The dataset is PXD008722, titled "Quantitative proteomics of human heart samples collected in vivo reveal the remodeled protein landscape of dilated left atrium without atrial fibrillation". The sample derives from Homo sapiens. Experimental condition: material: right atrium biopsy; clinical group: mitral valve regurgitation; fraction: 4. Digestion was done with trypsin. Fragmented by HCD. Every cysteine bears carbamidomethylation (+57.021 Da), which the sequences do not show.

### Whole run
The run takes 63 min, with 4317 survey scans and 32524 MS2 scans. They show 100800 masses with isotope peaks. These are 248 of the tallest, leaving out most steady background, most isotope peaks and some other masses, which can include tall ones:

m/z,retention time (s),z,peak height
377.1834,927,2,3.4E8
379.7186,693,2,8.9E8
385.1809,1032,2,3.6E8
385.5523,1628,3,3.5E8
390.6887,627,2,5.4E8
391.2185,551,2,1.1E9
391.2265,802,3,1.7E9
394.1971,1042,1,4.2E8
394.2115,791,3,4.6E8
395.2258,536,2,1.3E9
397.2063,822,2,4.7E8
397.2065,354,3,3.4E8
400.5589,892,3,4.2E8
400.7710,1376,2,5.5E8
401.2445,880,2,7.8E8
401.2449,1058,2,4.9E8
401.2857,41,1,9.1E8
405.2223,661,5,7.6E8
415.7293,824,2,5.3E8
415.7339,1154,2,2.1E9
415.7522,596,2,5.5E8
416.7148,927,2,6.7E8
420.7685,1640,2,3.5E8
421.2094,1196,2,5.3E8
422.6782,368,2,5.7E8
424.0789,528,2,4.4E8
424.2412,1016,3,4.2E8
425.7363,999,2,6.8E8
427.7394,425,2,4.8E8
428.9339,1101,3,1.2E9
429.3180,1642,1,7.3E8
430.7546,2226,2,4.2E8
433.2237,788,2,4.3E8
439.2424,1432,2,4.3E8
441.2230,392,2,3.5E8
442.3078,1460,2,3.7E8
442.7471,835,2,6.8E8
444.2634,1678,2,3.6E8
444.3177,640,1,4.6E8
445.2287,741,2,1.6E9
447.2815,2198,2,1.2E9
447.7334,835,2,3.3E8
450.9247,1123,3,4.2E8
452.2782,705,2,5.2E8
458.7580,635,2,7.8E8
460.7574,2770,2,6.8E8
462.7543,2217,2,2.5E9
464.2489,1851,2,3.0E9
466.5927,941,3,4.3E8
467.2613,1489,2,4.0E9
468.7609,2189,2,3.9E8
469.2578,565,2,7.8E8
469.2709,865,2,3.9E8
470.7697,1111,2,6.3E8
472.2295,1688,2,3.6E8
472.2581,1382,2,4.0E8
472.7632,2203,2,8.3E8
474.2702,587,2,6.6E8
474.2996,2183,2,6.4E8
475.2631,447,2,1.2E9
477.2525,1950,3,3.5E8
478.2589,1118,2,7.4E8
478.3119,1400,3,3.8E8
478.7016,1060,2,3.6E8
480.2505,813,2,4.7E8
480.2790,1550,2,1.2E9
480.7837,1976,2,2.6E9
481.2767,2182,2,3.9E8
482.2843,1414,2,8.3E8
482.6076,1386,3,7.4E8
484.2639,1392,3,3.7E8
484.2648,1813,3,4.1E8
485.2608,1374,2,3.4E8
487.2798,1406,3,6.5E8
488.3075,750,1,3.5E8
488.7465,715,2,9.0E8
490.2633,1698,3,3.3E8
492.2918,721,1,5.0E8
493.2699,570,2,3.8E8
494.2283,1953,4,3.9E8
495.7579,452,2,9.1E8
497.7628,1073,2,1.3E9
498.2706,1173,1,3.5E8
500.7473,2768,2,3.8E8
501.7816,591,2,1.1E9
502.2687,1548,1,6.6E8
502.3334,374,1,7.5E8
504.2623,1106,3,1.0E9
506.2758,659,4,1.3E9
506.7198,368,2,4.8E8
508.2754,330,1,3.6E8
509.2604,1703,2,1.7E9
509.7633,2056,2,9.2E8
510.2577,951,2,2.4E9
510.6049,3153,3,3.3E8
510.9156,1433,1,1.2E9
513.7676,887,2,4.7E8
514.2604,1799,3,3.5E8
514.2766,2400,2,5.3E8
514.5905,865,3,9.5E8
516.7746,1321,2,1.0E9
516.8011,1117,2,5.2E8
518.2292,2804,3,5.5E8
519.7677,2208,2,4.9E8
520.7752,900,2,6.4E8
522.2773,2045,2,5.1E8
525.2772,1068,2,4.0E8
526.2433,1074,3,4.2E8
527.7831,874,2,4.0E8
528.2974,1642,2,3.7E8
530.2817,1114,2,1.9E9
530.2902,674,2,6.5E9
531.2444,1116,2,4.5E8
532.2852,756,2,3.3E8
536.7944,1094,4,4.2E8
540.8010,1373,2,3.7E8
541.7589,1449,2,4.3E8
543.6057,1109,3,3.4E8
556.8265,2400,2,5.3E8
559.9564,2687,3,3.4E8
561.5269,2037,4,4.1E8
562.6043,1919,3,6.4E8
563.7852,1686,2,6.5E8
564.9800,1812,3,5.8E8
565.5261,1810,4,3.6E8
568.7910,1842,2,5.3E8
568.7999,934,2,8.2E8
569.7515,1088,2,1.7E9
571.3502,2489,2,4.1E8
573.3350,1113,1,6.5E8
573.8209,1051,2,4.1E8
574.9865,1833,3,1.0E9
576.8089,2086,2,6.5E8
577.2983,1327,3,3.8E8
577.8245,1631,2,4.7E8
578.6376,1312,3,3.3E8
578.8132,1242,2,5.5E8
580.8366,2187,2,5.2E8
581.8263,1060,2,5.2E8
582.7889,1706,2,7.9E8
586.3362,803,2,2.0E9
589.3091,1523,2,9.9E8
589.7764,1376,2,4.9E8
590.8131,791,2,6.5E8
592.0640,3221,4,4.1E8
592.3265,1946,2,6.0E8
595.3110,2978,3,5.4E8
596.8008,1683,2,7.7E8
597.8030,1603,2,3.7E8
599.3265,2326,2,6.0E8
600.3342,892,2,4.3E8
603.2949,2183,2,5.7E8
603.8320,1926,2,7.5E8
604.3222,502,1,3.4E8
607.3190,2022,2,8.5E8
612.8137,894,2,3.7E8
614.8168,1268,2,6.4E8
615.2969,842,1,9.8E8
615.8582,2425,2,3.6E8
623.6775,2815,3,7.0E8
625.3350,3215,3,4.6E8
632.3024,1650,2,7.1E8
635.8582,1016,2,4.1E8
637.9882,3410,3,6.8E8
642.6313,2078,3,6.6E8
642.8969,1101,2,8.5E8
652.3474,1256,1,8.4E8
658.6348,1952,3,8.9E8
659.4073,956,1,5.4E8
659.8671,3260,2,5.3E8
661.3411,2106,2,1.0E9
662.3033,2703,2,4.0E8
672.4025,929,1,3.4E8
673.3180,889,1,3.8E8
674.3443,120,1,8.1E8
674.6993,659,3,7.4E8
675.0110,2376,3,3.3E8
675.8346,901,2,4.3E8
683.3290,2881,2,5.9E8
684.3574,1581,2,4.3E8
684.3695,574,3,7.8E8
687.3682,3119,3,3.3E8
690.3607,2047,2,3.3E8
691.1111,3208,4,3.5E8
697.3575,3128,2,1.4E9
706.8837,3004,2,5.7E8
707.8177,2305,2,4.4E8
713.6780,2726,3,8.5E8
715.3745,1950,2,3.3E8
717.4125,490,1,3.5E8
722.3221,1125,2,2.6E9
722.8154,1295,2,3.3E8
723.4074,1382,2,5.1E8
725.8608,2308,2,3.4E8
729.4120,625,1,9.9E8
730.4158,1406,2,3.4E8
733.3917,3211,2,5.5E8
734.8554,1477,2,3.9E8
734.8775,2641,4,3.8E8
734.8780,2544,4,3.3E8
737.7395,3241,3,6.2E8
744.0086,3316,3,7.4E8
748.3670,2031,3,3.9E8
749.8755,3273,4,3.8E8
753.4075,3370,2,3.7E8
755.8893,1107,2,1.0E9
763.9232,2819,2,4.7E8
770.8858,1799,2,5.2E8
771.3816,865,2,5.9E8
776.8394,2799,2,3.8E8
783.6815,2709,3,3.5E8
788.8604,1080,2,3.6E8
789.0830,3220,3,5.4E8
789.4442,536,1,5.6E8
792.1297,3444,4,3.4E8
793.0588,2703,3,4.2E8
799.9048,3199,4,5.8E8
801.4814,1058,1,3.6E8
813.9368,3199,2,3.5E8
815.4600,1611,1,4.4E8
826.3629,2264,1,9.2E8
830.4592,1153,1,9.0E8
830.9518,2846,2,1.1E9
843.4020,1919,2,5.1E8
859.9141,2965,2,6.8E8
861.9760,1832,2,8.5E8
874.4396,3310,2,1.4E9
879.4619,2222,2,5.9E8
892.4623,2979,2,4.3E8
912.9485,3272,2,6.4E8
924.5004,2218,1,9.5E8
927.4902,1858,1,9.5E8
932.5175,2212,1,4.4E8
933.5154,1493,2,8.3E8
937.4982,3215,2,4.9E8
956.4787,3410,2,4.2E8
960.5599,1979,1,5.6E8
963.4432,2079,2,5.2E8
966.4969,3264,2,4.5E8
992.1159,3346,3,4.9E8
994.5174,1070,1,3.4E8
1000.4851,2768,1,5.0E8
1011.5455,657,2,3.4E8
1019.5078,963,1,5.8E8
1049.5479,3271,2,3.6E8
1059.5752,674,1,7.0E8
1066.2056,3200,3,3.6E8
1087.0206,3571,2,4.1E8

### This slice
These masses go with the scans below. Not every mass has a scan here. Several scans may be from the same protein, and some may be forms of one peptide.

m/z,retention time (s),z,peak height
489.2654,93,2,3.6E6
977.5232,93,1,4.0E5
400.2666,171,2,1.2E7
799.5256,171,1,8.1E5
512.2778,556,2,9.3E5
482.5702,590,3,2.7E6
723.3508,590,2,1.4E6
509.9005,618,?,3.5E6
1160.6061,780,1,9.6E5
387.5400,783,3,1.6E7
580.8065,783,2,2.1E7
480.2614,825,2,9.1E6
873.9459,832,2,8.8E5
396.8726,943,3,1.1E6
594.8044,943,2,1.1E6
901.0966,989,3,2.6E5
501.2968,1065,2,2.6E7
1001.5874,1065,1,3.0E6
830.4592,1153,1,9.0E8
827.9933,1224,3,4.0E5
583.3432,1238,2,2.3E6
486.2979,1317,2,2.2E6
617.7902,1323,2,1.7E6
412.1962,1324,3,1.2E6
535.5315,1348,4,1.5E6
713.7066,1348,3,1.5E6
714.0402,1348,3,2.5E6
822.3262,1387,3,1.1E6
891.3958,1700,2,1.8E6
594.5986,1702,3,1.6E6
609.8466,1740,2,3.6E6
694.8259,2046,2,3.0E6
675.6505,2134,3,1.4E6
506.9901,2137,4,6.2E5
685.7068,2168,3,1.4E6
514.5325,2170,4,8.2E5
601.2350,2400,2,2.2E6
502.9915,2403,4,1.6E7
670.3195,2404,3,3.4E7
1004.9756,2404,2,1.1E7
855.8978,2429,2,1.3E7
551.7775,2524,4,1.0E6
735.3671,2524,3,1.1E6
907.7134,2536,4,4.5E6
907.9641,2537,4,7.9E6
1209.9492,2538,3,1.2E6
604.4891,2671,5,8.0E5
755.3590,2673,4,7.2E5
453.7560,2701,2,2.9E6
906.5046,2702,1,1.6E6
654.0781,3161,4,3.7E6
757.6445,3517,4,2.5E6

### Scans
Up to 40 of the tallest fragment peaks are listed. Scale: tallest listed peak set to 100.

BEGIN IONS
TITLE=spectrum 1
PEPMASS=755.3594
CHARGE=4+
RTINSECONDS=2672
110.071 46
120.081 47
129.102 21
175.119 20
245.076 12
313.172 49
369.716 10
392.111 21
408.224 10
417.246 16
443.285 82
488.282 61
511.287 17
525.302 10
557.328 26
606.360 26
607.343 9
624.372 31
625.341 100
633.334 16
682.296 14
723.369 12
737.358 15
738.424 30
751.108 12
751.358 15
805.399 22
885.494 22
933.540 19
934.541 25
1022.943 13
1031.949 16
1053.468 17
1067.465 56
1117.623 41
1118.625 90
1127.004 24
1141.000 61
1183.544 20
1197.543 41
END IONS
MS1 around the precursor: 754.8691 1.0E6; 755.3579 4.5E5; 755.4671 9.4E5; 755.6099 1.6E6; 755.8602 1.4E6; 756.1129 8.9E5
Peak labels: y5 625.341 | b20++ 1141.000 | y4 488.282 | b19++ 1067.465 | y5++ 313.172 | imm(F) 120.081 | imm(H) 110.071 | b21++ 1197.543 | y6 738.424 | y7 885.494 | y1 175.119 | b18++ 1031.949 | y3 417.246 | precursor-NH3++++ isotope 751.358 | b18-H2O++ 1022.943 | precursor-NH3++++ 751.108 | y6++ 369.716
Possible identities:
- SSSMELHREENRESGMTTAFIHALER - 0.90
Source protein: DENN domain-containing protein 4C (DENND4C, Q5VZ89)

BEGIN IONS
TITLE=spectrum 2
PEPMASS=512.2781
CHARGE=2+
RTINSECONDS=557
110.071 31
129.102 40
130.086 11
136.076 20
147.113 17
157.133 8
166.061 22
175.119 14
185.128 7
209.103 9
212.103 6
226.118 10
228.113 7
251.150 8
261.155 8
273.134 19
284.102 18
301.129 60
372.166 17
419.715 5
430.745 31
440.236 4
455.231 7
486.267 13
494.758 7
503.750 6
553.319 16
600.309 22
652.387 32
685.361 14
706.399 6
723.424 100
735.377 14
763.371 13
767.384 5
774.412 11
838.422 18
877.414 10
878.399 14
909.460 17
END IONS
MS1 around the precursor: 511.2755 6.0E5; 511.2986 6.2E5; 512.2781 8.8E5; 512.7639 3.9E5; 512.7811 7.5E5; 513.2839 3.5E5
Peak labels: y6 723.424 | b2 301.129 | y5 652.387 | y7++ 430.745 | imm(H) 110.071 | imm(Y) 136.076 | a2 273.134 | b3 372.166 | y4 553.319 | y1 175.119 | internal HA 209.103 | y6-NH3 706.399 | y3 440.236
Possible identities:
- YHAVLQHR - 0.99
Source protein: Kanadaptin (SLC4A1AP, Q9BWU0)
Probable co-eluting peptide: RLTDNYNK (2+, m/z 512.26): y1 147.113 | y2 261.155 | b4 486.267 | b5 600.309 | b6 763.371 | b7 877.414

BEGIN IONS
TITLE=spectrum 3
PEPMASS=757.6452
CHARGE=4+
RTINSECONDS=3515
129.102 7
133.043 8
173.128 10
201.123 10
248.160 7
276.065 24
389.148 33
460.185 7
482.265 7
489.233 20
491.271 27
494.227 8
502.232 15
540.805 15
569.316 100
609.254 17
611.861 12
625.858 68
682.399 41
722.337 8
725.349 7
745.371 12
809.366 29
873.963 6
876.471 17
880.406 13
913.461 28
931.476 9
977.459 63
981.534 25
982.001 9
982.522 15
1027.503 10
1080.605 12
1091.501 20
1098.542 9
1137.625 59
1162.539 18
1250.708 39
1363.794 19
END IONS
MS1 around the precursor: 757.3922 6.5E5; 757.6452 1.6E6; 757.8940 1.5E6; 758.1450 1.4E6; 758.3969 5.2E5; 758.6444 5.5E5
Peak labels: b2 201.123 | a2 173.128 | y17++ 982.001 | y16++ 931.476 | y1-H2O 129.102 | y2 248.160 | b6 725.349 | y15++ 873.963
Possible identities:
- VTDYFVVAGLTDTSTLLDQEINRLDTK - 0.60
Source protein: DENN domain-containing protein 4C (DENND4C, Q5VZ89), if the peptide is right

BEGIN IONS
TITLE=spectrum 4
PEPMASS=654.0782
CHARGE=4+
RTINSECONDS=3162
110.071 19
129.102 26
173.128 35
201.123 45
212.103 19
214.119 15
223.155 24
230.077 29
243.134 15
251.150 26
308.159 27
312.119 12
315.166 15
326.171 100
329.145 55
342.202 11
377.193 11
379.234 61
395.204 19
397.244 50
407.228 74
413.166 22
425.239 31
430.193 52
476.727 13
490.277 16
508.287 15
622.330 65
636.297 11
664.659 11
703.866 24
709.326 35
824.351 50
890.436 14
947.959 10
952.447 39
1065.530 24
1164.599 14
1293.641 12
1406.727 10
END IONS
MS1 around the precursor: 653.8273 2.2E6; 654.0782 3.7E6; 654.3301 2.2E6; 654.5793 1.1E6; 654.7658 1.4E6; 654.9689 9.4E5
Peak labels: b6 622.330 | y7 824.351 | y8 952.447 | y6 709.326 | b2 251.150 | y12++ 703.866 | y9 1065.530 | a2 223.155 | imm(H) 110.071 | b4 395.204 | b5-H2O 490.277 | internal SIN 315.166 | b5 508.287 | y15++ 890.436 | y10 1164.599 | y8++ 476.727 | y11 1293.641 | internal VLE 342.202 | b4-H2O 377.193 | y12 1406.727
Possible identities:
- HIGSINPNCNVLEVIKDGYENAR isolated at M+1 - 0.98
Source protein: [Pyruvate dehydrogenase (acetyl-transferring)] kinase isozyme 1, mitochondrial (PDK1, Q15118)

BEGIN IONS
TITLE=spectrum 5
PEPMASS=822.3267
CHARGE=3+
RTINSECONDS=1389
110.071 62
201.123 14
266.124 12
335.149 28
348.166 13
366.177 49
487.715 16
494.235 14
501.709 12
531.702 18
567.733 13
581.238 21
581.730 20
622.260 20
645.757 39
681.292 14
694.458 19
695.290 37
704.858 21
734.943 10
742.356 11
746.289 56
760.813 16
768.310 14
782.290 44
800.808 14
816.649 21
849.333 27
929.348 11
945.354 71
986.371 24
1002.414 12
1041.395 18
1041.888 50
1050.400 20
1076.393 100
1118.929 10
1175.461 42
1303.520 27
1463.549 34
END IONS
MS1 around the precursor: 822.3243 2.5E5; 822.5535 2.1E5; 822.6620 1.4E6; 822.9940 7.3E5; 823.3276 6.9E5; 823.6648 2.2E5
Peak labels: y8 1076.393 | y7 945.354 | imm(H) 110.071 | y17+++ 746.289 | y16-NH3++ 1041.888 | b3 366.177 | y6 782.290 | y9 1175.461 | b10++ 645.757 | b11++ 695.290 | y11 1463.549 | y2 335.149 | y10 1303.520 | y13++ 849.333 | y15++ 986.371 | precursor-NH3+++ 816.649 | b9++ 581.730 | y5 622.260 | y16++ 1050.400 | y16-H2O++ 1041.395 | b12++ 760.813 | a2 201.123 | b6 768.310 | y12++ 800.808 | b4 494.235 | b3-H2O 348.166 | internal HQ 266.124 | b8 1002.414 | b8++ 501.709 | y14++ 929.348 | y17++ 1118.929
Possible identities:
- DLHQNCPHCQVMYCSAECR - 0.99
Source protein: Protein-lysine N-trimethyltransferase SMYD5 (SMYD5, Q6GMV2)

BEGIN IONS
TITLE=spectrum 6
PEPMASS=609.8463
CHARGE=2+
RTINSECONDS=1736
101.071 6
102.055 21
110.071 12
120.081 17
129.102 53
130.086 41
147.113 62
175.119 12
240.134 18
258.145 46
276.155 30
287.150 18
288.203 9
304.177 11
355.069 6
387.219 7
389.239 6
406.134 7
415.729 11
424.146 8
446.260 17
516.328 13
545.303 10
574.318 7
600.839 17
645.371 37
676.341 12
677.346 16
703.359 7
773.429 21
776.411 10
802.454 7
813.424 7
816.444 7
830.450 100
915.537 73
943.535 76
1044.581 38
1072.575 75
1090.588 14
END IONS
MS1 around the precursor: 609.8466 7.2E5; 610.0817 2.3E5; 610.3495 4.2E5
Peak labels: b7 830.450 | b8 943.535 | b9 1072.575 | a8 915.537 | y1 147.113 | y1-H2O 129.102 | y2-H2O 258.145 | y1-NH3 130.086 | a9 1044.581 | b5 645.371 | y2 276.155 | b6 773.429 | imm(E) 102.055 | b2-NH3 287.150 | y4 446.260 | imm(F) 120.081 | precursor-H2O++ 600.839 | b4 516.328 | b7++ 415.729 | b2 304.177 | a7 802.454 | y5 574.318 | y7 816.444 | b6++ 387.219 | y6 703.359 | b7-NH3 813.424 | imm(Q) 101.071 | y3 389.239
Possible identities:
- FRVLEQGLEK - 0.99
Source protein: Olfactomedin-like protein 1 (OLFML1, Q6UWY5)

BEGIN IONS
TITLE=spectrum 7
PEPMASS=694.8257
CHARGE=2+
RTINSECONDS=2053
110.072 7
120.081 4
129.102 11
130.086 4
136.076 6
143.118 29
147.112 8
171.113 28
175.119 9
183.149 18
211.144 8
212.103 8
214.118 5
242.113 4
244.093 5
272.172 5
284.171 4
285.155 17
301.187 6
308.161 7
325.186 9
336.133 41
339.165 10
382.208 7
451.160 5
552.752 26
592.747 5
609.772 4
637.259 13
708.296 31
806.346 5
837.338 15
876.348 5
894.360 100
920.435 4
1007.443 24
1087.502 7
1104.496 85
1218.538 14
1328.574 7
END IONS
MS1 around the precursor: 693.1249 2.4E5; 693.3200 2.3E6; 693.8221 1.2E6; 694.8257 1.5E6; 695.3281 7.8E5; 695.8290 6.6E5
Peak labels: no assignments
Possible identities: unknown

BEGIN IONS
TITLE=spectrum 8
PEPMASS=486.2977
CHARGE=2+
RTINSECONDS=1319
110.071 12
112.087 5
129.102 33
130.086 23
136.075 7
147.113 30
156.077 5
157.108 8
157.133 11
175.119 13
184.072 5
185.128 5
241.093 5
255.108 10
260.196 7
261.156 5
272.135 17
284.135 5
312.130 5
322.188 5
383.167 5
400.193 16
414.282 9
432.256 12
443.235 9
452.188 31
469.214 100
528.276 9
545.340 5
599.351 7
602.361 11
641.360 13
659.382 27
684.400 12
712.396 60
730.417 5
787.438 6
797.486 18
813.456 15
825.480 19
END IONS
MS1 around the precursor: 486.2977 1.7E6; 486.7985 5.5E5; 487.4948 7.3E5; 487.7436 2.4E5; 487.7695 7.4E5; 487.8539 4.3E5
Peak labels: b6 712.396 | y1-H2O 129.102 | y1 147.113 | y1-NH3 130.086 | b7 825.480 | a7 797.486 | b5 641.360 | a6 684.400 | b4 528.276 | y2 260.196 | imm(R-NH3) 112.087
Possible identities:
- LREELAIK - 0.95
Source protein: Golgin subfamily A member 3 (GOLGA3, Q08378)

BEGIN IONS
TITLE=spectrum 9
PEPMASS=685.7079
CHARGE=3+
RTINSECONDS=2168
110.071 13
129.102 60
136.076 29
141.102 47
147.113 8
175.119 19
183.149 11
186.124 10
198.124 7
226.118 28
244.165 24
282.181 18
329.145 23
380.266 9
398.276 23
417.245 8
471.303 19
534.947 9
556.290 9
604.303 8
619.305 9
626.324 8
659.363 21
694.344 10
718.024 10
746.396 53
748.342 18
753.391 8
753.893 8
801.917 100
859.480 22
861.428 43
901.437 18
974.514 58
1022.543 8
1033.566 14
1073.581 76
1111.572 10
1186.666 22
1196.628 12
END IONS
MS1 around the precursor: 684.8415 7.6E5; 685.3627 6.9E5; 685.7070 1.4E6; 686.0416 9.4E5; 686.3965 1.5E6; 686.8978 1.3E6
Peak labels: y15++ 801.917 | y7 746.396 | imm(Y) 136.076 | y8 859.480 | y6 659.363 | y4 471.303 | y1 175.119 | b10 1033.566 | b11 1196.628 | y14++ isotope 753.893 | y9 1022.543 | y14++ 753.391
Possible identities:
- VKPQPPLSDAYLSGMPAKR - 0.90
Source protein: Large proline-rich protein BAG6 (BAG6, P46379)

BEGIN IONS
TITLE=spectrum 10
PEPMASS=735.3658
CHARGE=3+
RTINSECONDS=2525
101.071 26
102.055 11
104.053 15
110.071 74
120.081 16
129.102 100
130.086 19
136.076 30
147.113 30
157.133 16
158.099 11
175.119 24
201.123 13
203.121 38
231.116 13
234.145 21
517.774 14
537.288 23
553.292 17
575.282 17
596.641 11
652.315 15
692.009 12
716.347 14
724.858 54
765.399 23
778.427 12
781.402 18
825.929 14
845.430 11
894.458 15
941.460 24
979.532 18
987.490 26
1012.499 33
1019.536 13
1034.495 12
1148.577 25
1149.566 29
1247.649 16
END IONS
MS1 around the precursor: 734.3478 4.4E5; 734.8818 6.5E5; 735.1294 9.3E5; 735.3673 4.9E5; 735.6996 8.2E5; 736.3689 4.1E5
Peak labels: imm(H) 110.071 | a2 203.121 | y8 1012.499 | y9 1149.566 | imm(Q) 101.071 | y16++ 987.490 | y7 941.460 | y1 175.119 | y9++ 575.282 | imm(F) 120.081 | y14++ 894.458 | imm(M) 104.053 | y13++ 825.929 | b2 231.116 | imm(E) 102.055
Possible identities:
- MVADHLQFLHAECHNIIR - 0.90
Source protein: Cullin-2 (CUL2, Q13617)

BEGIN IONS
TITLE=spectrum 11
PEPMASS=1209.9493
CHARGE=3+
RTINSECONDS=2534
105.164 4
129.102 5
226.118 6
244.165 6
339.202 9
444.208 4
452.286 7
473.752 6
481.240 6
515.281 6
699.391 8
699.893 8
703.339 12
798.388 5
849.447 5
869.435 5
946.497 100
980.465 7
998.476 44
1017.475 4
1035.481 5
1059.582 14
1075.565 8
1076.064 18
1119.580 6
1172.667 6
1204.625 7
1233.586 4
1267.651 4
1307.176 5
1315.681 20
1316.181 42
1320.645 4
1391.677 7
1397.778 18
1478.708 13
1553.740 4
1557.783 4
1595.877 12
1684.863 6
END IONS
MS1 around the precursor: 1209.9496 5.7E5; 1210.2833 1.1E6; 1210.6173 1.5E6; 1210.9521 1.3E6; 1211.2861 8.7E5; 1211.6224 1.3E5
Peak labels: y8 946.497 | b10 998.476 | y26++ isotope 1316.181 | y26++ 1315.681 | y21++ isotope 1076.064 | y12 1397.778 | y9 1059.582 | b15 1478.708 | y14 1595.877 | internal PPIEEH 703.339 | b3-H2O 339.202 | y21++ 1075.565 | y12++ isotope 699.893 | y12++ 699.391 | b14 1391.677 | internal PQLL 452.286 | b10-H2O 980.465 | y8++ 473.752 | y10 1172.667 | b5 515.281 | internal PPQAS 481.240 | internal PQ 226.118 | y2 244.165 | y7 849.447 | y26-NH3++ 1307.176 | y1-H2O 129.102 | b9 869.435 | b13 1320.645
Possible identities:
- VKEASPADAEPPQASPGQGAGSPTPQLLPPIEEHPK - 0.90
Source protein: Myosin-binding protein H-like (MYBPHL, A2RUH7)

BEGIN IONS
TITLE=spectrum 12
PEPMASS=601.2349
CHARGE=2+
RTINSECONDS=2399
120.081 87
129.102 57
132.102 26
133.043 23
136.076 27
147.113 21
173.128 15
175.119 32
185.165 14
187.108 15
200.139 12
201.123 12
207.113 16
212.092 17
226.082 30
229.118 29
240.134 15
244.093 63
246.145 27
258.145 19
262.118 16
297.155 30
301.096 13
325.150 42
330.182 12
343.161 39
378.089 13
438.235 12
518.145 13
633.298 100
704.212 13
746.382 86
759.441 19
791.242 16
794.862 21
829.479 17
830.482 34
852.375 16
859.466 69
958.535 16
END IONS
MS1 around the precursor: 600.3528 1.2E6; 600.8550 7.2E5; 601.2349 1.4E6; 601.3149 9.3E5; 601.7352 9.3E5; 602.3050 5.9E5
Peak labels: imm(F) 120.081 | y2-NH3 229.118 | y2 246.145 | y1 132.102 | imm(C(cam)) 133.043 | b8-H2O 791.242 | b7-H2O 704.212 | b3-H2O 301.096 | b5-H2O 518.145
Possible identities:
- GTCGCGESFNI - 0.60
Source protein: Iron-sulfur cluster assembly 1 homolog, mitochondrial (ISCA1, Q9BUE6), if the peptide is right

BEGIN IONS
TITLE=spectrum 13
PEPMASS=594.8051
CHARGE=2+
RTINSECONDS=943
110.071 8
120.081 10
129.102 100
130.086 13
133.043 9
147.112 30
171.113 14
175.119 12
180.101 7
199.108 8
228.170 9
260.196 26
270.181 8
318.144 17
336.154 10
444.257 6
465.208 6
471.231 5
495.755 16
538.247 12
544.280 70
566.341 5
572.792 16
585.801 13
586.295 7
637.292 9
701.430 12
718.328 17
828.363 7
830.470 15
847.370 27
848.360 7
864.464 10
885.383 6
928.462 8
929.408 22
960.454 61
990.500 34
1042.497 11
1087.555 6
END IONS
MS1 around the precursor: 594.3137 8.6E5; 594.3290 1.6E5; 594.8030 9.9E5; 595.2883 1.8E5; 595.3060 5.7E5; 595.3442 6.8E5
Peak labels: y1-H2O 129.102 | y9++ 544.280 | y8 990.500 | y1 147.112 | y2 260.196 | b8 929.408 | y8++ 495.755 | y7 830.470 | a2 171.113 | y1-NH3 130.086 | precursor-H2O++ 585.801 | y6 701.430 | b9 1042.497 | imm(C(cam)) 133.043 | b2 199.108 | precursor-NH3++ 586.295 | b8++ 465.208 | y9 1087.555
Possible identities:
- TPCEGRVELK - 0.99
Source protein: Scavenger receptor cysteine-rich type 1 protein M130 (CD163, Q86VB7)

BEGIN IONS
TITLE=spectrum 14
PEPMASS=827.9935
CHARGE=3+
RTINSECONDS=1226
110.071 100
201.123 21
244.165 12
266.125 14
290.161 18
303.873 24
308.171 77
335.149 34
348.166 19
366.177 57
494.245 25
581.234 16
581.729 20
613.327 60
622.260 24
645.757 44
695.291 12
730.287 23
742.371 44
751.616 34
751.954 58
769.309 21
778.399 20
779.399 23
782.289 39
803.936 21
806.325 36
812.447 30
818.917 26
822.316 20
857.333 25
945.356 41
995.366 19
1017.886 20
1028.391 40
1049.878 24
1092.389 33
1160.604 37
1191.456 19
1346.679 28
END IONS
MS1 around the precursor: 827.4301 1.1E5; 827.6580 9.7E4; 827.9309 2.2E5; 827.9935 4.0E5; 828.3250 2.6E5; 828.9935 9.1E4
Peak labels: imm(H) 110.071 | y17+++ isotope 751.954 | b3 366.177 | b10++ 645.757 | y7 945.356 | y8-CH4SO 1028.391 | y6 782.289 | precursor-CH4SO+++ 806.325 | y2 335.149 | y17+++ 751.616 | y8 1092.389 | y13++ 857.333 | y5 622.260 | y16-NH3++ 1049.878 | internal PHCQVM[+15.9949] 769.309 | a2 201.123 | b9++ 581.729 | y9 1191.456 | b3-H2O 348.166 | internal HQ 266.125 | b11++ 695.291
Possible identities:
- DLHQNCPHCQVM[+15.9949]YCSAECR isolated at M+1 - 0.99
Source protein: Protein-lysine N-trimethyltransferase SMYD5 (SMYD5, Q6GMV2)

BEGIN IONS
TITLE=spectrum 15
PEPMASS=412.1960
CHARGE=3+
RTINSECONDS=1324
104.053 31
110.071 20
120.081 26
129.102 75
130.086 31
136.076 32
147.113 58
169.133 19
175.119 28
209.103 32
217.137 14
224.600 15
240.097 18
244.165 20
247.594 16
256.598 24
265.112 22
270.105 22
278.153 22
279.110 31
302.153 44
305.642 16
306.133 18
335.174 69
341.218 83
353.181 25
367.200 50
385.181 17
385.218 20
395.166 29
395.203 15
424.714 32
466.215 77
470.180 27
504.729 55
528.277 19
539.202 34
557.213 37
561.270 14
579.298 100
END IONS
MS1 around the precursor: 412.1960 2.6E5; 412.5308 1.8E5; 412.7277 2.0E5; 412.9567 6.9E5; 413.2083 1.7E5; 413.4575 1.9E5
Peak labels: y5 579.298 | y4 466.215 | y1-H2O 129.102 | y3 335.174 | y1 147.113 | internal LMG 302.153 | b5 557.213 | b5-H2O 539.202 | b2 209.103 | y1-NH3 130.086 | imm(M) 104.053 | b5++ 279.110 | b4 470.180 | y2 278.153 | b5-H2O++ 270.105 | imm(H) 110.071
Possible identities:
- AHM[+15.9949]NSVLMGMK - 0.99
Source protein: Charged multivesicular body protein 3 (CHMP3, Q9Y3E7)

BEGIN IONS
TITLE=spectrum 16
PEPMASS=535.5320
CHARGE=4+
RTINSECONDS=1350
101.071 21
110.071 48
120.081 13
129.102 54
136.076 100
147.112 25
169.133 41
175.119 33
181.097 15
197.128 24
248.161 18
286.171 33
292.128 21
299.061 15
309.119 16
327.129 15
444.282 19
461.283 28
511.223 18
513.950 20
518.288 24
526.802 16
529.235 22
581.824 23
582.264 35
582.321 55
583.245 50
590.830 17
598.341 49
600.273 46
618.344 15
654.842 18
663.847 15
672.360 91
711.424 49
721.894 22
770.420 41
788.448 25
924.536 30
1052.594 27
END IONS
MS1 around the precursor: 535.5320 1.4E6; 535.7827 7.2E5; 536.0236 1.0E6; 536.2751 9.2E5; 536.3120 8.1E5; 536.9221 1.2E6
Peak labels: imm(Y) 136.076 | y11++ 672.360 | y10-NH3++ 582.321 | b6-NH3 583.245 | y5 598.341 | y6 711.424 | imm(H) 110.071 | b6 600.273 | y13++ 770.420 | internal PV-CO 169.133 | b6-H2O 582.264 | y1 175.119 | y8 924.536 | y4 461.283 | y9 1052.594 | y9-NH3++ 518.288 | internal PV 197.128 | y10-H2O++ 581.824 | b5 529.235 | y12++ 721.894 | a1 101.071 | internal YQ 292.128 | y13+++ 513.950 | b5-H2O 511.223 | y10++ 590.830 | y9++ 526.802 | b3-NH3 327.129 | y11-NH3++ 663.847
Possible identities:
- QSQANAPVYQQNVLHTGKR - 0.99
Source protein: Serine/threonine-protein kinase WNK2 (WNK2, Q9Y3S1)

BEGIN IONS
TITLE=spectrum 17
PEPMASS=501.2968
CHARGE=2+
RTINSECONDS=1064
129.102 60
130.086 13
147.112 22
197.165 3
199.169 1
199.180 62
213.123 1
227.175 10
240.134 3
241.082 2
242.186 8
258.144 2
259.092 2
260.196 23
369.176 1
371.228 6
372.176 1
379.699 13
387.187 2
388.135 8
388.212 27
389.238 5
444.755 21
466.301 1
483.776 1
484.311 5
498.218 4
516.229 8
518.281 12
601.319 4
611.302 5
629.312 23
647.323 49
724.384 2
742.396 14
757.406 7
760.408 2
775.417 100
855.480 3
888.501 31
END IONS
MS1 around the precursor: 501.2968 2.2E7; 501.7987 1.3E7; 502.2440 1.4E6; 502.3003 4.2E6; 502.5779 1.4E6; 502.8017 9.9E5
Peak labels: y6 775.417 | a2 199.180 | y1-H2O 129.102 | y5 647.323 | y7 888.501 | y6++ 388.212 | y5-H2O 629.312 | y2 260.196 | y1 147.112 | y7++ 444.755 | b6 742.396 | y1-NH3 130.086 | y6-NH3++ 379.699 | y4 518.281 | b2 227.175 | internal KEEE 516.229 | internal EEE 388.135 | y2-H2O 242.186 | y6-H2O 757.406 | y3-H2O 371.228 | b4 484.311 | y3 389.238 | b7 855.480 | internal KE-H2O 240.134 | b6-H2O 724.384 | internal KE 258.144 | internal KEE 387.187 | internal EE-H2O 241.082 | internal EE 259.092 | internal KEE-H2O 369.176 | b4-H2O 466.301 | internal EEL 372.176
Possible identities:
- LLKEEELK - 0.99
Source protein: a variant or close relative of Dystrobrevin alpha (DTNA, Q9Y4J8)

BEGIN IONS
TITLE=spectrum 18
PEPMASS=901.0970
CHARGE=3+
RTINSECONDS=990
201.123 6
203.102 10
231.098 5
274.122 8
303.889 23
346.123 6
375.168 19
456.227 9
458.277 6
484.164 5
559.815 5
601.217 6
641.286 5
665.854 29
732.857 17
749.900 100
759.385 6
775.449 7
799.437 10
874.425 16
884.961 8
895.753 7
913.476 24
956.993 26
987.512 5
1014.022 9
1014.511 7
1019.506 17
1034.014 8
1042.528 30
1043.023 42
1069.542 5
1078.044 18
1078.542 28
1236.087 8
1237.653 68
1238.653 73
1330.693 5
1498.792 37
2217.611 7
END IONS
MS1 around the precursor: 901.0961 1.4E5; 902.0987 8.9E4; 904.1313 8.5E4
Peak labels: y14++ 749.900 | y21++ isotope 1043.023 | y14 1498.792 | y21++ 1042.528 | y12++ 665.854 | y22++ isotope 1078.542 | y19++ 956.993 | y18++ 913.476 | y22++ 1078.044 | a2 203.102 | y15++ 799.437 | y20++ 1014.022 | y25++ 1236.087 | y17++ 884.961 | y21-NH3++ 1034.014 | internal SL 201.123 | b3 346.123 | b2 231.098 | y12 1330.693 | y22-NH3++ 1069.542 | y10++ 559.815
Possible identities:
- TEDSNAGNSGGNVPAPDSTKGSLKQNR - 0.90
Source protein: Golgin subfamily A member 3 (GOLGA3, Q08378)

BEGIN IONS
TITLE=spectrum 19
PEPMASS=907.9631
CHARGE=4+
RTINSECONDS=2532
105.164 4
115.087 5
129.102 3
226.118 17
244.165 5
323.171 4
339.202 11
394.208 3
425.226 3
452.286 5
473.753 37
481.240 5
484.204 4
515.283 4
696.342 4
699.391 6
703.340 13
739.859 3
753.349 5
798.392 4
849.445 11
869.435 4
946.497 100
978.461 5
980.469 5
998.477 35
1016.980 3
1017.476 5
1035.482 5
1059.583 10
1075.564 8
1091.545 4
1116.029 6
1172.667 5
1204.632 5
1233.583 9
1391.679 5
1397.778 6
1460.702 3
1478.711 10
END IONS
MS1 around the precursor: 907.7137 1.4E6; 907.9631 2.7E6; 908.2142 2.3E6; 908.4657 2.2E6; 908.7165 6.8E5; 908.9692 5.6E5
Peak labels: y8 946.497 | y8++ 473.753 | b10 998.477 | internal PQ 226.118 | internal PPIEEH 703.340 | b3-H2O 339.202 | y7 849.445 | b15 1478.711 | y9 1059.583 | y21++ 1075.564 | y12 1397.778 | b24++ 1116.029 | y12++ 699.391 | internal PPQAS 481.240 | y10 1172.667 | y2 244.165 | internal PQLL 452.286 | b22++ isotope 1017.476 | b14 1391.679 | b10-H2O 980.469 | internal PADAE 484.204 | b9 869.435 | b5 515.283 | internal PPQ 323.171 | b14++ 696.342 | b8 798.392 | b15++ 739.859 | b22++ 1016.980 | y7++ 425.226 | y1-H2O 129.102 | b15-H2O 1460.702 | internal PPQA 394.208
Possible identities:
- VKEASPADAEPPQASPGQGAGSPTPQLLPPIEEHPK isolated at M+1 - 0.90
Source protein: Myosin-binding protein H-like (MYBPHL, A2RUH7)

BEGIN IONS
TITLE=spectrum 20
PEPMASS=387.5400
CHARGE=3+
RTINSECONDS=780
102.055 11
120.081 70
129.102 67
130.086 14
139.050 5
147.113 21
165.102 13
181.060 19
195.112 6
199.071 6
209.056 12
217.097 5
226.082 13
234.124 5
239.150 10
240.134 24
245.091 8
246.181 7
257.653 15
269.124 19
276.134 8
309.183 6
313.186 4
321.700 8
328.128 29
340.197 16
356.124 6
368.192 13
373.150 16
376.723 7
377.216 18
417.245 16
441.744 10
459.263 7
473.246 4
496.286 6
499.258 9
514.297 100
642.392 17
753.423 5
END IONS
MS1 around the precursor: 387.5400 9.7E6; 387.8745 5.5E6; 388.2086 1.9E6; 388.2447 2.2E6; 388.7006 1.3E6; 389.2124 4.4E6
Peak labels: y5 514.297 | imm(F) 120.081 | y1-H2O 129.102 | y1 147.113 | internal PGN 269.124 | y7-NH3++ 377.216 | y6 642.392 | y4 417.245 | b3-H2O 373.150 | y5++ 257.653 | y1-NH3 130.086 | b2-H2O 226.082 | internal PGNV 368.192 | a1 102.055 | y6++ 321.700 | internal FQ 276.134 | y8++ 459.263 | y2 246.181 | y7-NH3 753.423 | y6-NH3++ 313.186
Possible identities:
- ENFQKPGNVK - 0.99
Source protein: MICOS complex subunit MIC26 (APOO, Q9BUR5)

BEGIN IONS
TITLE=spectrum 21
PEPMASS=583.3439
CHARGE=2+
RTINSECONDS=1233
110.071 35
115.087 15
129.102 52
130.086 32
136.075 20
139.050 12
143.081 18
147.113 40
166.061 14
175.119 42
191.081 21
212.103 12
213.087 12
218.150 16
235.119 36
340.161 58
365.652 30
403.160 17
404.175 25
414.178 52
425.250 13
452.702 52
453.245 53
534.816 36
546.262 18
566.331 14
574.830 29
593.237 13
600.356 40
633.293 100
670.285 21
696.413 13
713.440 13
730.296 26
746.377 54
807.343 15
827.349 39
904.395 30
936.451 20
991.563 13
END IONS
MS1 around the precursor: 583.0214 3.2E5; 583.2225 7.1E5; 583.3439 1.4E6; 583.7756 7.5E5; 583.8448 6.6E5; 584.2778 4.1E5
Peak labels: no assignments
Possible identities: unassigned

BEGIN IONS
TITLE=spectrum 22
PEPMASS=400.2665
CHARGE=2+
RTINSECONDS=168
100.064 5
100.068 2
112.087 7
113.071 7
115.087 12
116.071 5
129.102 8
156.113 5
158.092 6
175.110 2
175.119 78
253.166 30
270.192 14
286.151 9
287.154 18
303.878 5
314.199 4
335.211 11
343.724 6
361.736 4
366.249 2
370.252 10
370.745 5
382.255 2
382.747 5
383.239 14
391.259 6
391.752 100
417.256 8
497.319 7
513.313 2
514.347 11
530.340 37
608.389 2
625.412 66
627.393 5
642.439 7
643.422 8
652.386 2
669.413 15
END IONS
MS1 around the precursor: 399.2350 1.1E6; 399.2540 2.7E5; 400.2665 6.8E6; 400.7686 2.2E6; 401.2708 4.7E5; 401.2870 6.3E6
Peak labels: precursor-NH3++ 391.752 | y1 175.119 | b6 625.412 | y5 530.340 | b2-NH3 253.166 | b2 270.192 | y4 417.256 | y6 643.422 | imm(R-NH3) 112.087 | y1-NH3 158.092 | precursor-H2O++ 391.259 | y5-NH3 513.313 | b3-NH3 366.249 | b6-NH3 608.389
Possible identities:
- RLLGKGR - 0.90
Source protein: Olfactory receptor 2C1 (OR2C1, O95371)

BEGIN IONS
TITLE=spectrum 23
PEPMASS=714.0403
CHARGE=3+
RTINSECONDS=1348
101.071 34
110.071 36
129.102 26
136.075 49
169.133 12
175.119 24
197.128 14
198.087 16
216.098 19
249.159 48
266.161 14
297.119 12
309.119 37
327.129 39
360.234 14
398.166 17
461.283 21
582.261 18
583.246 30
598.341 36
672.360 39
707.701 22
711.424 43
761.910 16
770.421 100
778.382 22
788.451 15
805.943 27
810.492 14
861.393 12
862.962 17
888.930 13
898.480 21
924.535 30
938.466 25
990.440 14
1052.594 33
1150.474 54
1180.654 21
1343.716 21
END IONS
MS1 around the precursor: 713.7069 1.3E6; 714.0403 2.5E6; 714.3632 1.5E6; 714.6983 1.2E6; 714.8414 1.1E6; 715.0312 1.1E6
Peak labels: y13++ 770.421 | imm(Y) 136.075 | y6 711.424 | y11++ 672.360 | b3-NH3 327.129 | imm(H) 110.071 | y5 598.341 | a1 101.071 | y9 1052.594 | y8 924.535 | b6-NH3 583.246 | y14++ 805.943 | y1 175.119 | precursor-H2O+++ 707.701 | b8-H2O 778.382 | y4 461.283 | y10 1180.654 | y16++ 898.480 | y11 1343.716 | b2 216.098 | b6-H2O 582.261 | y15++ 862.962 | b4-NH3 398.166 | b2-H2O 198.087 | y13-NH3++ 761.910 | y7 810.492 | internal PV 197.128 | y3 360.234 | internal PV-CO 169.133
Possible identities:
- QSQANAPVYQQNVLHTGKR isolated at M+1 - 0.99
Source protein: Serine/threonine-protein kinase WNK2 (WNK2, Q9Y3S1)

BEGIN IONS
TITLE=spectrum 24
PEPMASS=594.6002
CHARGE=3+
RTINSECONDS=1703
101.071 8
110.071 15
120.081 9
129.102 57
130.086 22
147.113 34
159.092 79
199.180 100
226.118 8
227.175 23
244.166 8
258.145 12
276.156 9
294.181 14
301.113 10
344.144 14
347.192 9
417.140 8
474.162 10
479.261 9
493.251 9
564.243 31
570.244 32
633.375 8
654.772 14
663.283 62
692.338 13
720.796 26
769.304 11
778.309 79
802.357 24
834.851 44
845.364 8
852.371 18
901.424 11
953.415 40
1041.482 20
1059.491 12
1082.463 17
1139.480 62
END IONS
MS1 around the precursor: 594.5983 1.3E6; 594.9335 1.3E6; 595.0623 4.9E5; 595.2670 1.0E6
Peak labels: a2 199.180 | imm(W) 159.092 | y13++ 778.309 | y11++ 663.283 | y10 1139.480 | y1-H2O 129.102 | y14++ 834.851 | y8 953.415 | y1 147.113 | y10++ 570.244 | y5 564.243 | y12++ 720.796 | b2 227.175 | y1-NH3 130.086 | y7 852.371 | y9 1082.463 | y11-NH3++ 654.772 | internal LDD 344.144 | y6 692.338 | y2-H2O 258.145 | y13-H2O++ 769.304 | internal DDWG 474.162 | y3 347.192 | y2 276.156 | internal DDW 417.140
Possible identities:
- ILDDWGETCKGCAEK - 0.99
Source protein: Mesencephalic astrocyte-derived neurotrophic factor (MANF, P55145)

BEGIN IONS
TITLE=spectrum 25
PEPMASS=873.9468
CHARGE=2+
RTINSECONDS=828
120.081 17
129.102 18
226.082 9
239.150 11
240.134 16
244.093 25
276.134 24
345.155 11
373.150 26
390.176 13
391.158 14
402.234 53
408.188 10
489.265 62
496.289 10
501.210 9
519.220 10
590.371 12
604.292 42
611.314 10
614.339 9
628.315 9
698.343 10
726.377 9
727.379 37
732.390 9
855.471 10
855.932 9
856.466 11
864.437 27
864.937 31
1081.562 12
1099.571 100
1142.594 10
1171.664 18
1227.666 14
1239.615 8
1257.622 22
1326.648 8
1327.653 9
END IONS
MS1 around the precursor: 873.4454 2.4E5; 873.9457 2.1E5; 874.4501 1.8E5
Peak labels: y11 1099.571 | y5 489.265 | y4 402.234 | y6 604.292 | precursor-NH3++ 864.937 | precursor-H2O++ 864.437 | b3-H2O 373.150 | b2 244.093 | internal FQ 276.134 | b11 1257.622 | y1-H2O 129.102 | imm(F) 120.081 | b3 391.158 | y12 1227.666 | internal NFQ 390.176 | y11-H2O 1081.562 | b4 519.220 | b10 1142.594 | internal PGNVKN[+0.9840] 611.314 | internal PGNVK 496.289 | y7 732.390 | y12++ 614.339 | b4-H2O 501.210 | b2-H2O 226.082 | b12-H2O isotope 1327.653 | b12-H2O 1326.648 | b11-H2O 1239.615
Possible identities:
- ENFQKPGNVKN[+0.9840]SPGTK isolated at M+1 - 0.90
Source protein: MICOS complex subunit MIC26 (APOO, Q9BUR5)

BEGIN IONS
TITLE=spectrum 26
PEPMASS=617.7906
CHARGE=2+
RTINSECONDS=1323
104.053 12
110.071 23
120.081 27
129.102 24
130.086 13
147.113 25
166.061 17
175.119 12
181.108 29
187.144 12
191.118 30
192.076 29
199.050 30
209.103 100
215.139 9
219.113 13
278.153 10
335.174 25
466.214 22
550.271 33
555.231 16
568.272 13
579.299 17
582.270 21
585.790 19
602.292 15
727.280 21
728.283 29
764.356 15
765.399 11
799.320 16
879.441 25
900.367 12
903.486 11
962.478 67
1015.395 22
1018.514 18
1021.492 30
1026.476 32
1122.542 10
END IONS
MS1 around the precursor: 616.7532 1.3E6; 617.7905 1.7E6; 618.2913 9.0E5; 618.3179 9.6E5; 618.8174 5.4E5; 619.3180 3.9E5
Same neutral mass as scan 15, in a different charge state and at about the same time. Shared peaks include scan 15's b2, y1, y2, y3, y4 and y5.
Peak labels: b2 209.103 | y9-CH4SO 962.478 | y10-CH4SO++ 550.271 | y9 1026.476 | a2 181.108 | y8 879.441 | y1 147.113 | y3 335.174 | y1-H2O 129.102 | imm(H) 110.071 | y4 466.214 | y10++ 582.270 | precursor-CH4SO++ 585.790 | y5 579.299 | y1-NH3 130.086 | imm(M) 104.053 | y7 765.399 | y2 278.153
Possible identities:
- AHM[+15.9949]NSVLMGMK - 0.99
Source protein: Charged multivesicular body protein 3 (CHMP3, Q9Y3E7)

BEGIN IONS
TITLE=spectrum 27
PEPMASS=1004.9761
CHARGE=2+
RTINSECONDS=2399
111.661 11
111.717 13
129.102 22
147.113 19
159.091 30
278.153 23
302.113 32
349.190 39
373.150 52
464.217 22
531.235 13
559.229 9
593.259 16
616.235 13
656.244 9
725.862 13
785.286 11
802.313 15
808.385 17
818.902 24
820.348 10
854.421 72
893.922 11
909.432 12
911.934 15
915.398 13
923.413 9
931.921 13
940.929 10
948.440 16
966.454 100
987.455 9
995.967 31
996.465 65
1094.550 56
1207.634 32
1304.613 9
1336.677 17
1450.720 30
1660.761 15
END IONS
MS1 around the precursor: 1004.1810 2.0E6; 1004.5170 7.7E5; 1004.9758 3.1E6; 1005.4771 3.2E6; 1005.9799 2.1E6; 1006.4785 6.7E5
Peak labels: y9 966.454 | y15++ 854.421 | precursor-NH3++ 996.465 | y10 1094.550 | b3 373.150 | y3 349.190 | b2 302.113 | y11 1207.634 | precursor-H2O++ 995.967 | imm(W) 159.091 | y13 1450.720 | y14++ 818.902 | y2 278.153 | y1-H2O 129.102 | y4 464.217 | y1 147.113 | y12 1336.677 | y7 808.385 | y9-H2O 948.440 | y5 593.259 | y16++ 911.934 | b14 1660.761 | b6 802.313 | a4 531.235 | b16++ 931.921 | b7 915.398 | y13++ 725.862 | y8 909.432 | b6-NH3 785.286 | b16-NH3++ 923.413 | b4 559.229 | b5-NH3 656.244
Possible identities:
- WDAWNELKGTSKEDAMK - 0.99
Source protein: Acyl-CoA-binding protein (DBI, P07108)

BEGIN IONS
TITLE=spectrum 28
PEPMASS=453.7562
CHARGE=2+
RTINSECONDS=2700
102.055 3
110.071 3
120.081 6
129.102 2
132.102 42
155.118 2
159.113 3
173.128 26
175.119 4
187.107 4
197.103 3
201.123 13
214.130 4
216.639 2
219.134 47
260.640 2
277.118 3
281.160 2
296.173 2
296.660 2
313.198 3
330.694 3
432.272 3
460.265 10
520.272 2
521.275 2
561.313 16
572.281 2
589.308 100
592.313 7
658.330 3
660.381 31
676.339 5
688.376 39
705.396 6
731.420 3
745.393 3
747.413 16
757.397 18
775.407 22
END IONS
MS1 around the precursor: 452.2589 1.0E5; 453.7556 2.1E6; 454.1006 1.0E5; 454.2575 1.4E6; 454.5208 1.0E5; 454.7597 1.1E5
Peak labels: b5 589.308 | y2 219.134 | y1 132.102 | b6 688.376 | a6 660.381 | b7 775.407 | b7-H2O 757.397 | a5 561.313 | a7 747.413 | y2-H2O 201.123 | b4 460.265 | imm(F) 120.081 | b2 214.130 | internal VS 187.107 | a4 432.272 | b3 313.198 | imm(E) 102.055 | b2-NH3 197.103 | internal VS-CO 159.113 | internal FE 277.118 | b3-NH3 296.173 | b5-NH3 572.281
Possible identities:
- GRVFEVSL - 0.99
Source protein: Small ribosomal subunit protein eS1 (RPS3A, P61247)

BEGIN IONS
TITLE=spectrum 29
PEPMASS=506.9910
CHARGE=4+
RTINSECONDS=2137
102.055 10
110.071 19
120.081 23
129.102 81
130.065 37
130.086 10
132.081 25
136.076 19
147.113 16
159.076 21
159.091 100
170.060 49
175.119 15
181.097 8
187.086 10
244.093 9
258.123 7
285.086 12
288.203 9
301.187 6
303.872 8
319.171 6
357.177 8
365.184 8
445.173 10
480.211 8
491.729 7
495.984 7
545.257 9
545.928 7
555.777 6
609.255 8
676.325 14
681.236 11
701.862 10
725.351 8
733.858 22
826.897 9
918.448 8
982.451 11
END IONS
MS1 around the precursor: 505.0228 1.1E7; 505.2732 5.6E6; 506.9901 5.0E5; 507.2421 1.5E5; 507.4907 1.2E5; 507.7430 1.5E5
Against scan 27, this peptide measures about 16.00 Da heavier. The peaks in common include that scan's y1. Shifted by that mass, divided by the ion's charge: that scan's y3 to 365.184, y4 to 480.211, y5 to 609.255, y9 to 982.451, y13++ to 733.858.
Peak labels: imm(W) 159.091 | y1-H2O 129.102 | y13++ 733.858 | y1 147.113 | y9 982.451 | y13-CH4SO++ 701.862 | y1-NH3 130.086 | imm(E) 102.055 | y14++ 826.897 | y5-CH4SO 545.257 | internal NEL 357.177 | y9-CH4SO 918.448 | y3 365.184 | y13-NH3++ 725.351 | y5 609.255 | y4 480.211 | y9++ 491.729 | y3-CH4SO 301.187 | y10++ 555.777
Possible identities:
- WDAWNELKGTSKEDAM[+15.9949]K - 0.99
Source protein: Acyl-CoA-binding protein (DBI, P07108)

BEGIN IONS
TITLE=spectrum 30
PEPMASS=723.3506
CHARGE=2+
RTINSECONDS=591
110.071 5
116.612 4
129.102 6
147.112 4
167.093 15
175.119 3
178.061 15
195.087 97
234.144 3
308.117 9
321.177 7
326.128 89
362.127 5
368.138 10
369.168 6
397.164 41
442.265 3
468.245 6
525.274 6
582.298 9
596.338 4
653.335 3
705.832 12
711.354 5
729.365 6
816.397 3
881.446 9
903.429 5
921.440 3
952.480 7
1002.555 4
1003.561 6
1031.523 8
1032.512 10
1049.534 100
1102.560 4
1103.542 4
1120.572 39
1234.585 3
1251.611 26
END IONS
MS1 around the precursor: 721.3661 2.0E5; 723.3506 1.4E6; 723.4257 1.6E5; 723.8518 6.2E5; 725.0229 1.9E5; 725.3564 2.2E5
Peak labels: y10 1049.534 | b2 195.087 | b3 326.128 | b4 397.164 | y11 1120.572 | y12 1251.611 | a2 167.093 | y10-NH3 1032.512 | b3-H2O 308.117 | internal PAGNNK 582.298 | y8 881.446 | y10-H2O 1031.523 | y9 952.480 | y3 321.177 | a4 369.168 | y1-H2O 129.102 | y10++ 525.274 | y4 468.245 | imm(H) 110.071 | y5 596.338 | y11-H2O 1102.560 | y11-NH3 1103.542 | y1 147.112 | y2 234.144 | y12-NH3 1234.585
Possible identities:
- GHMAPAGNNKFSSK - 0.99
Source protein: Nuclease EXOG, mitochondrial (EXOG, Q9Y2C4)

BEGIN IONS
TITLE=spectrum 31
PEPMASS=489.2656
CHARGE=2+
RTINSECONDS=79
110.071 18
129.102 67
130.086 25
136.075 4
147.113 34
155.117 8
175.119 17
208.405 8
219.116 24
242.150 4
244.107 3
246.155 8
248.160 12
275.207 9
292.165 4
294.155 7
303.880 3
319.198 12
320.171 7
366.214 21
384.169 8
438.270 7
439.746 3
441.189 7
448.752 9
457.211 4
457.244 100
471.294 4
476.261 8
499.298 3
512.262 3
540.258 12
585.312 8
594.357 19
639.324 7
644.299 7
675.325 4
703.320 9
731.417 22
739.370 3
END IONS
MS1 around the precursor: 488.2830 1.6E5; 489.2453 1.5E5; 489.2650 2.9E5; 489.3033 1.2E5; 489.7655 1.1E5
Peak labels: y1-H2O 129.102 | y1 147.113 | y1-NH3 130.086 | a2 219.116 | y6 731.417 | y6++ 366.214 | y5 594.357 | imm(H) 110.071 | b5 540.258 | y2 275.207 | b6 703.320 | b5-CH4SO 476.261 | b3 384.169 | b4 441.189 | b3-CH4SO 320.171 | internal VHG 294.155 | y3 438.270 | b6-CH4SO 639.324 | a6 675.325 | internal YK 292.165 | imm(Y) 136.075 | a5 512.262
Possible identities:
- M[+15.9949]VHGVYKK - 0.99
Source protein: NADH dehydrogenase [ubiquinone] 1 beta subcomplex subunit 6 (NDUFB6, O95139)

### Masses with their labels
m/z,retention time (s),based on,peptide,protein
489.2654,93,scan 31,M[+15.9949]VHGVYKK,NDUFB6
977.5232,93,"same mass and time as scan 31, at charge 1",M[+15.9949]VHGVYKK,NDUFB6
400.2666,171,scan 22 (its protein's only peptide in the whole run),RLLGKGR,OR2C1 (rests on one peptide)
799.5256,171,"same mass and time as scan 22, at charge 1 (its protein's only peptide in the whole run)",RLLGKGR,OR2C1 (rests on one peptide)
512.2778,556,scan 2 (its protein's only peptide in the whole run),YHAVLQHR,SLC4A1AP (rests on one peptide)
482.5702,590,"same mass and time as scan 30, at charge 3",GHMAPAGNNKFSSK,EXOG
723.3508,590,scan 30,GHMAPAGNNKFSSK,EXOG
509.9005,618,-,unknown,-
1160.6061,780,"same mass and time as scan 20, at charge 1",ENFQKPGNVK,APOO
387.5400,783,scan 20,ENFQKPGNVK,APOO
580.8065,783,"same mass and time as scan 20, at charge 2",ENFQKPGNVK,APOO
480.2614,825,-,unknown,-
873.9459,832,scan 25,ENFQKPGNVKN[+0.9840]SPGTK isolated at M+1,APOO
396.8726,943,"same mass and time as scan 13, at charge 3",TPCEGRVELK,CD163
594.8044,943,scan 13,TPCEGRVELK,CD163
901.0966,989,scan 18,TEDSNAGNSGGNVPAPDSTKGSLKQNR,GOLGA3
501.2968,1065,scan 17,LLKEEELK,a variant or close relative of DTNA
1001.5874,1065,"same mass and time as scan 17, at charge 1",LLKEEELK,a variant or close relative of DTNA
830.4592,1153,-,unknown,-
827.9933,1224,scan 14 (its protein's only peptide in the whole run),DLHQNCPHCQVM[+15.9949]YCSAECR isolated at M+1,SMYD5 (rests on one peptide)
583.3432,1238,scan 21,unknown,-
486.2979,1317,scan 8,LREELAIK,GOLGA3
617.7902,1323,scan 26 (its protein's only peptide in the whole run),AHM[+15.9949]NSVLMGMK,CHMP3 (rests on one peptide)
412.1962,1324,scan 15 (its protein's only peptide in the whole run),AHM[+15.9949]NSVLMGMK,CHMP3 (rests on one peptide)
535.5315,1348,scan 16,QSQANAPVYQQNVLHTGKR,WNK2
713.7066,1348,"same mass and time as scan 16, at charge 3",QSQANAPVYQQNVLHTGKR,WNK2
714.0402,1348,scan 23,QSQANAPVYQQNVLHTGKR isolated at M+1,WNK2
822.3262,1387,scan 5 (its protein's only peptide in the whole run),DLHQNCPHCQVMYCSAECR,SMYD5 (rests on one peptide)
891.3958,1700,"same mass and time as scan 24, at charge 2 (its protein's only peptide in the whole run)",ILDDWGETCKGCAEK,MANF (rests on one peptide)
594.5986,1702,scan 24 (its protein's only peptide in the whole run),ILDDWGETCKGCAEK,MANF (rests on one peptide)
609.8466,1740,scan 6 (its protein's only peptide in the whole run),FRVLEQGLEK,OLFML1 (rests on one peptide)
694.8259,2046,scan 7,unknown,-
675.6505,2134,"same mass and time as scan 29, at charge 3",WDAWNELKGTSKEDAM[+15.9949]K,DBI
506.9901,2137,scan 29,WDAWNELKGTSKEDAM[+15.9949]K,DBI
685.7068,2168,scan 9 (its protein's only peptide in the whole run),VKPQPPLSDAYLSGMPAKR,BAG6 (rests on one peptide)
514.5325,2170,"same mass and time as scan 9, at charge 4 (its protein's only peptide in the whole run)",VKPQPPLSDAYLSGMPAKR,BAG6 (rests on one peptide)
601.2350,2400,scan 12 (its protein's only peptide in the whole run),GTCGCGESFNI (uncertain),"ISCA1, if the peptide is right (rests on one peptide)"
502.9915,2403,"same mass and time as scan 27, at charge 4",WDAWNELKGTSKEDAMK,DBI
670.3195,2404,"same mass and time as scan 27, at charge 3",WDAWNELKGTSKEDAMK,DBI
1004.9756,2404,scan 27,WDAWNELKGTSKEDAMK,DBI
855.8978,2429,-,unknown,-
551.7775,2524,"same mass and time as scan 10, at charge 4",MVADHLQFLHAECHNIIR,CUL2
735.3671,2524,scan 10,MVADHLQFLHAECHNIIR,CUL2
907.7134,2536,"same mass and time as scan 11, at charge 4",VKEASPADAEPPQASPGQGAGSPTPQLLPPIEEHPK,MYBPHL
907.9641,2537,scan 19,VKEASPADAEPPQASPGQGAGSPTPQLLPPIEEHPK isolated at M+1,MYBPHL
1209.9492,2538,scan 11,VKEASPADAEPPQASPGQGAGSPTPQLLPPIEEHPK,MYBPHL
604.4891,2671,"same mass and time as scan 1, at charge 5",SSSMELHREENRESGMTTAFIHALER,DENND4C
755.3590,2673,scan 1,SSSMELHREENRESGMTTAFIHALER,DENND4C
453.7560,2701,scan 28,GRVFEVSL,RPS3A
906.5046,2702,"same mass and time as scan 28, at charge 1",GRVFEVSL,RPS3A
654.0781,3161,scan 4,HIGSINPNCNVLEVIKDGYENAR isolated at M+1,PDK1
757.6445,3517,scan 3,VTDYFVVAGLTDTSTLLDQEINRLDTK (uncertain),"DENND4C, if the peptide is right"

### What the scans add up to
- Scans 8 and 18: 2 peptides of Golgin subfamily A member 3 (GOLGA3, Q08378). These scans cover residues 251-277 and 813-820 of its 1498 residues.
- Scans 20 and 25: 2 peptides of MICOS complex subunit MIC26 (APOO, Q9BUR5). These scans cover residues 183-198 of its 198 residues.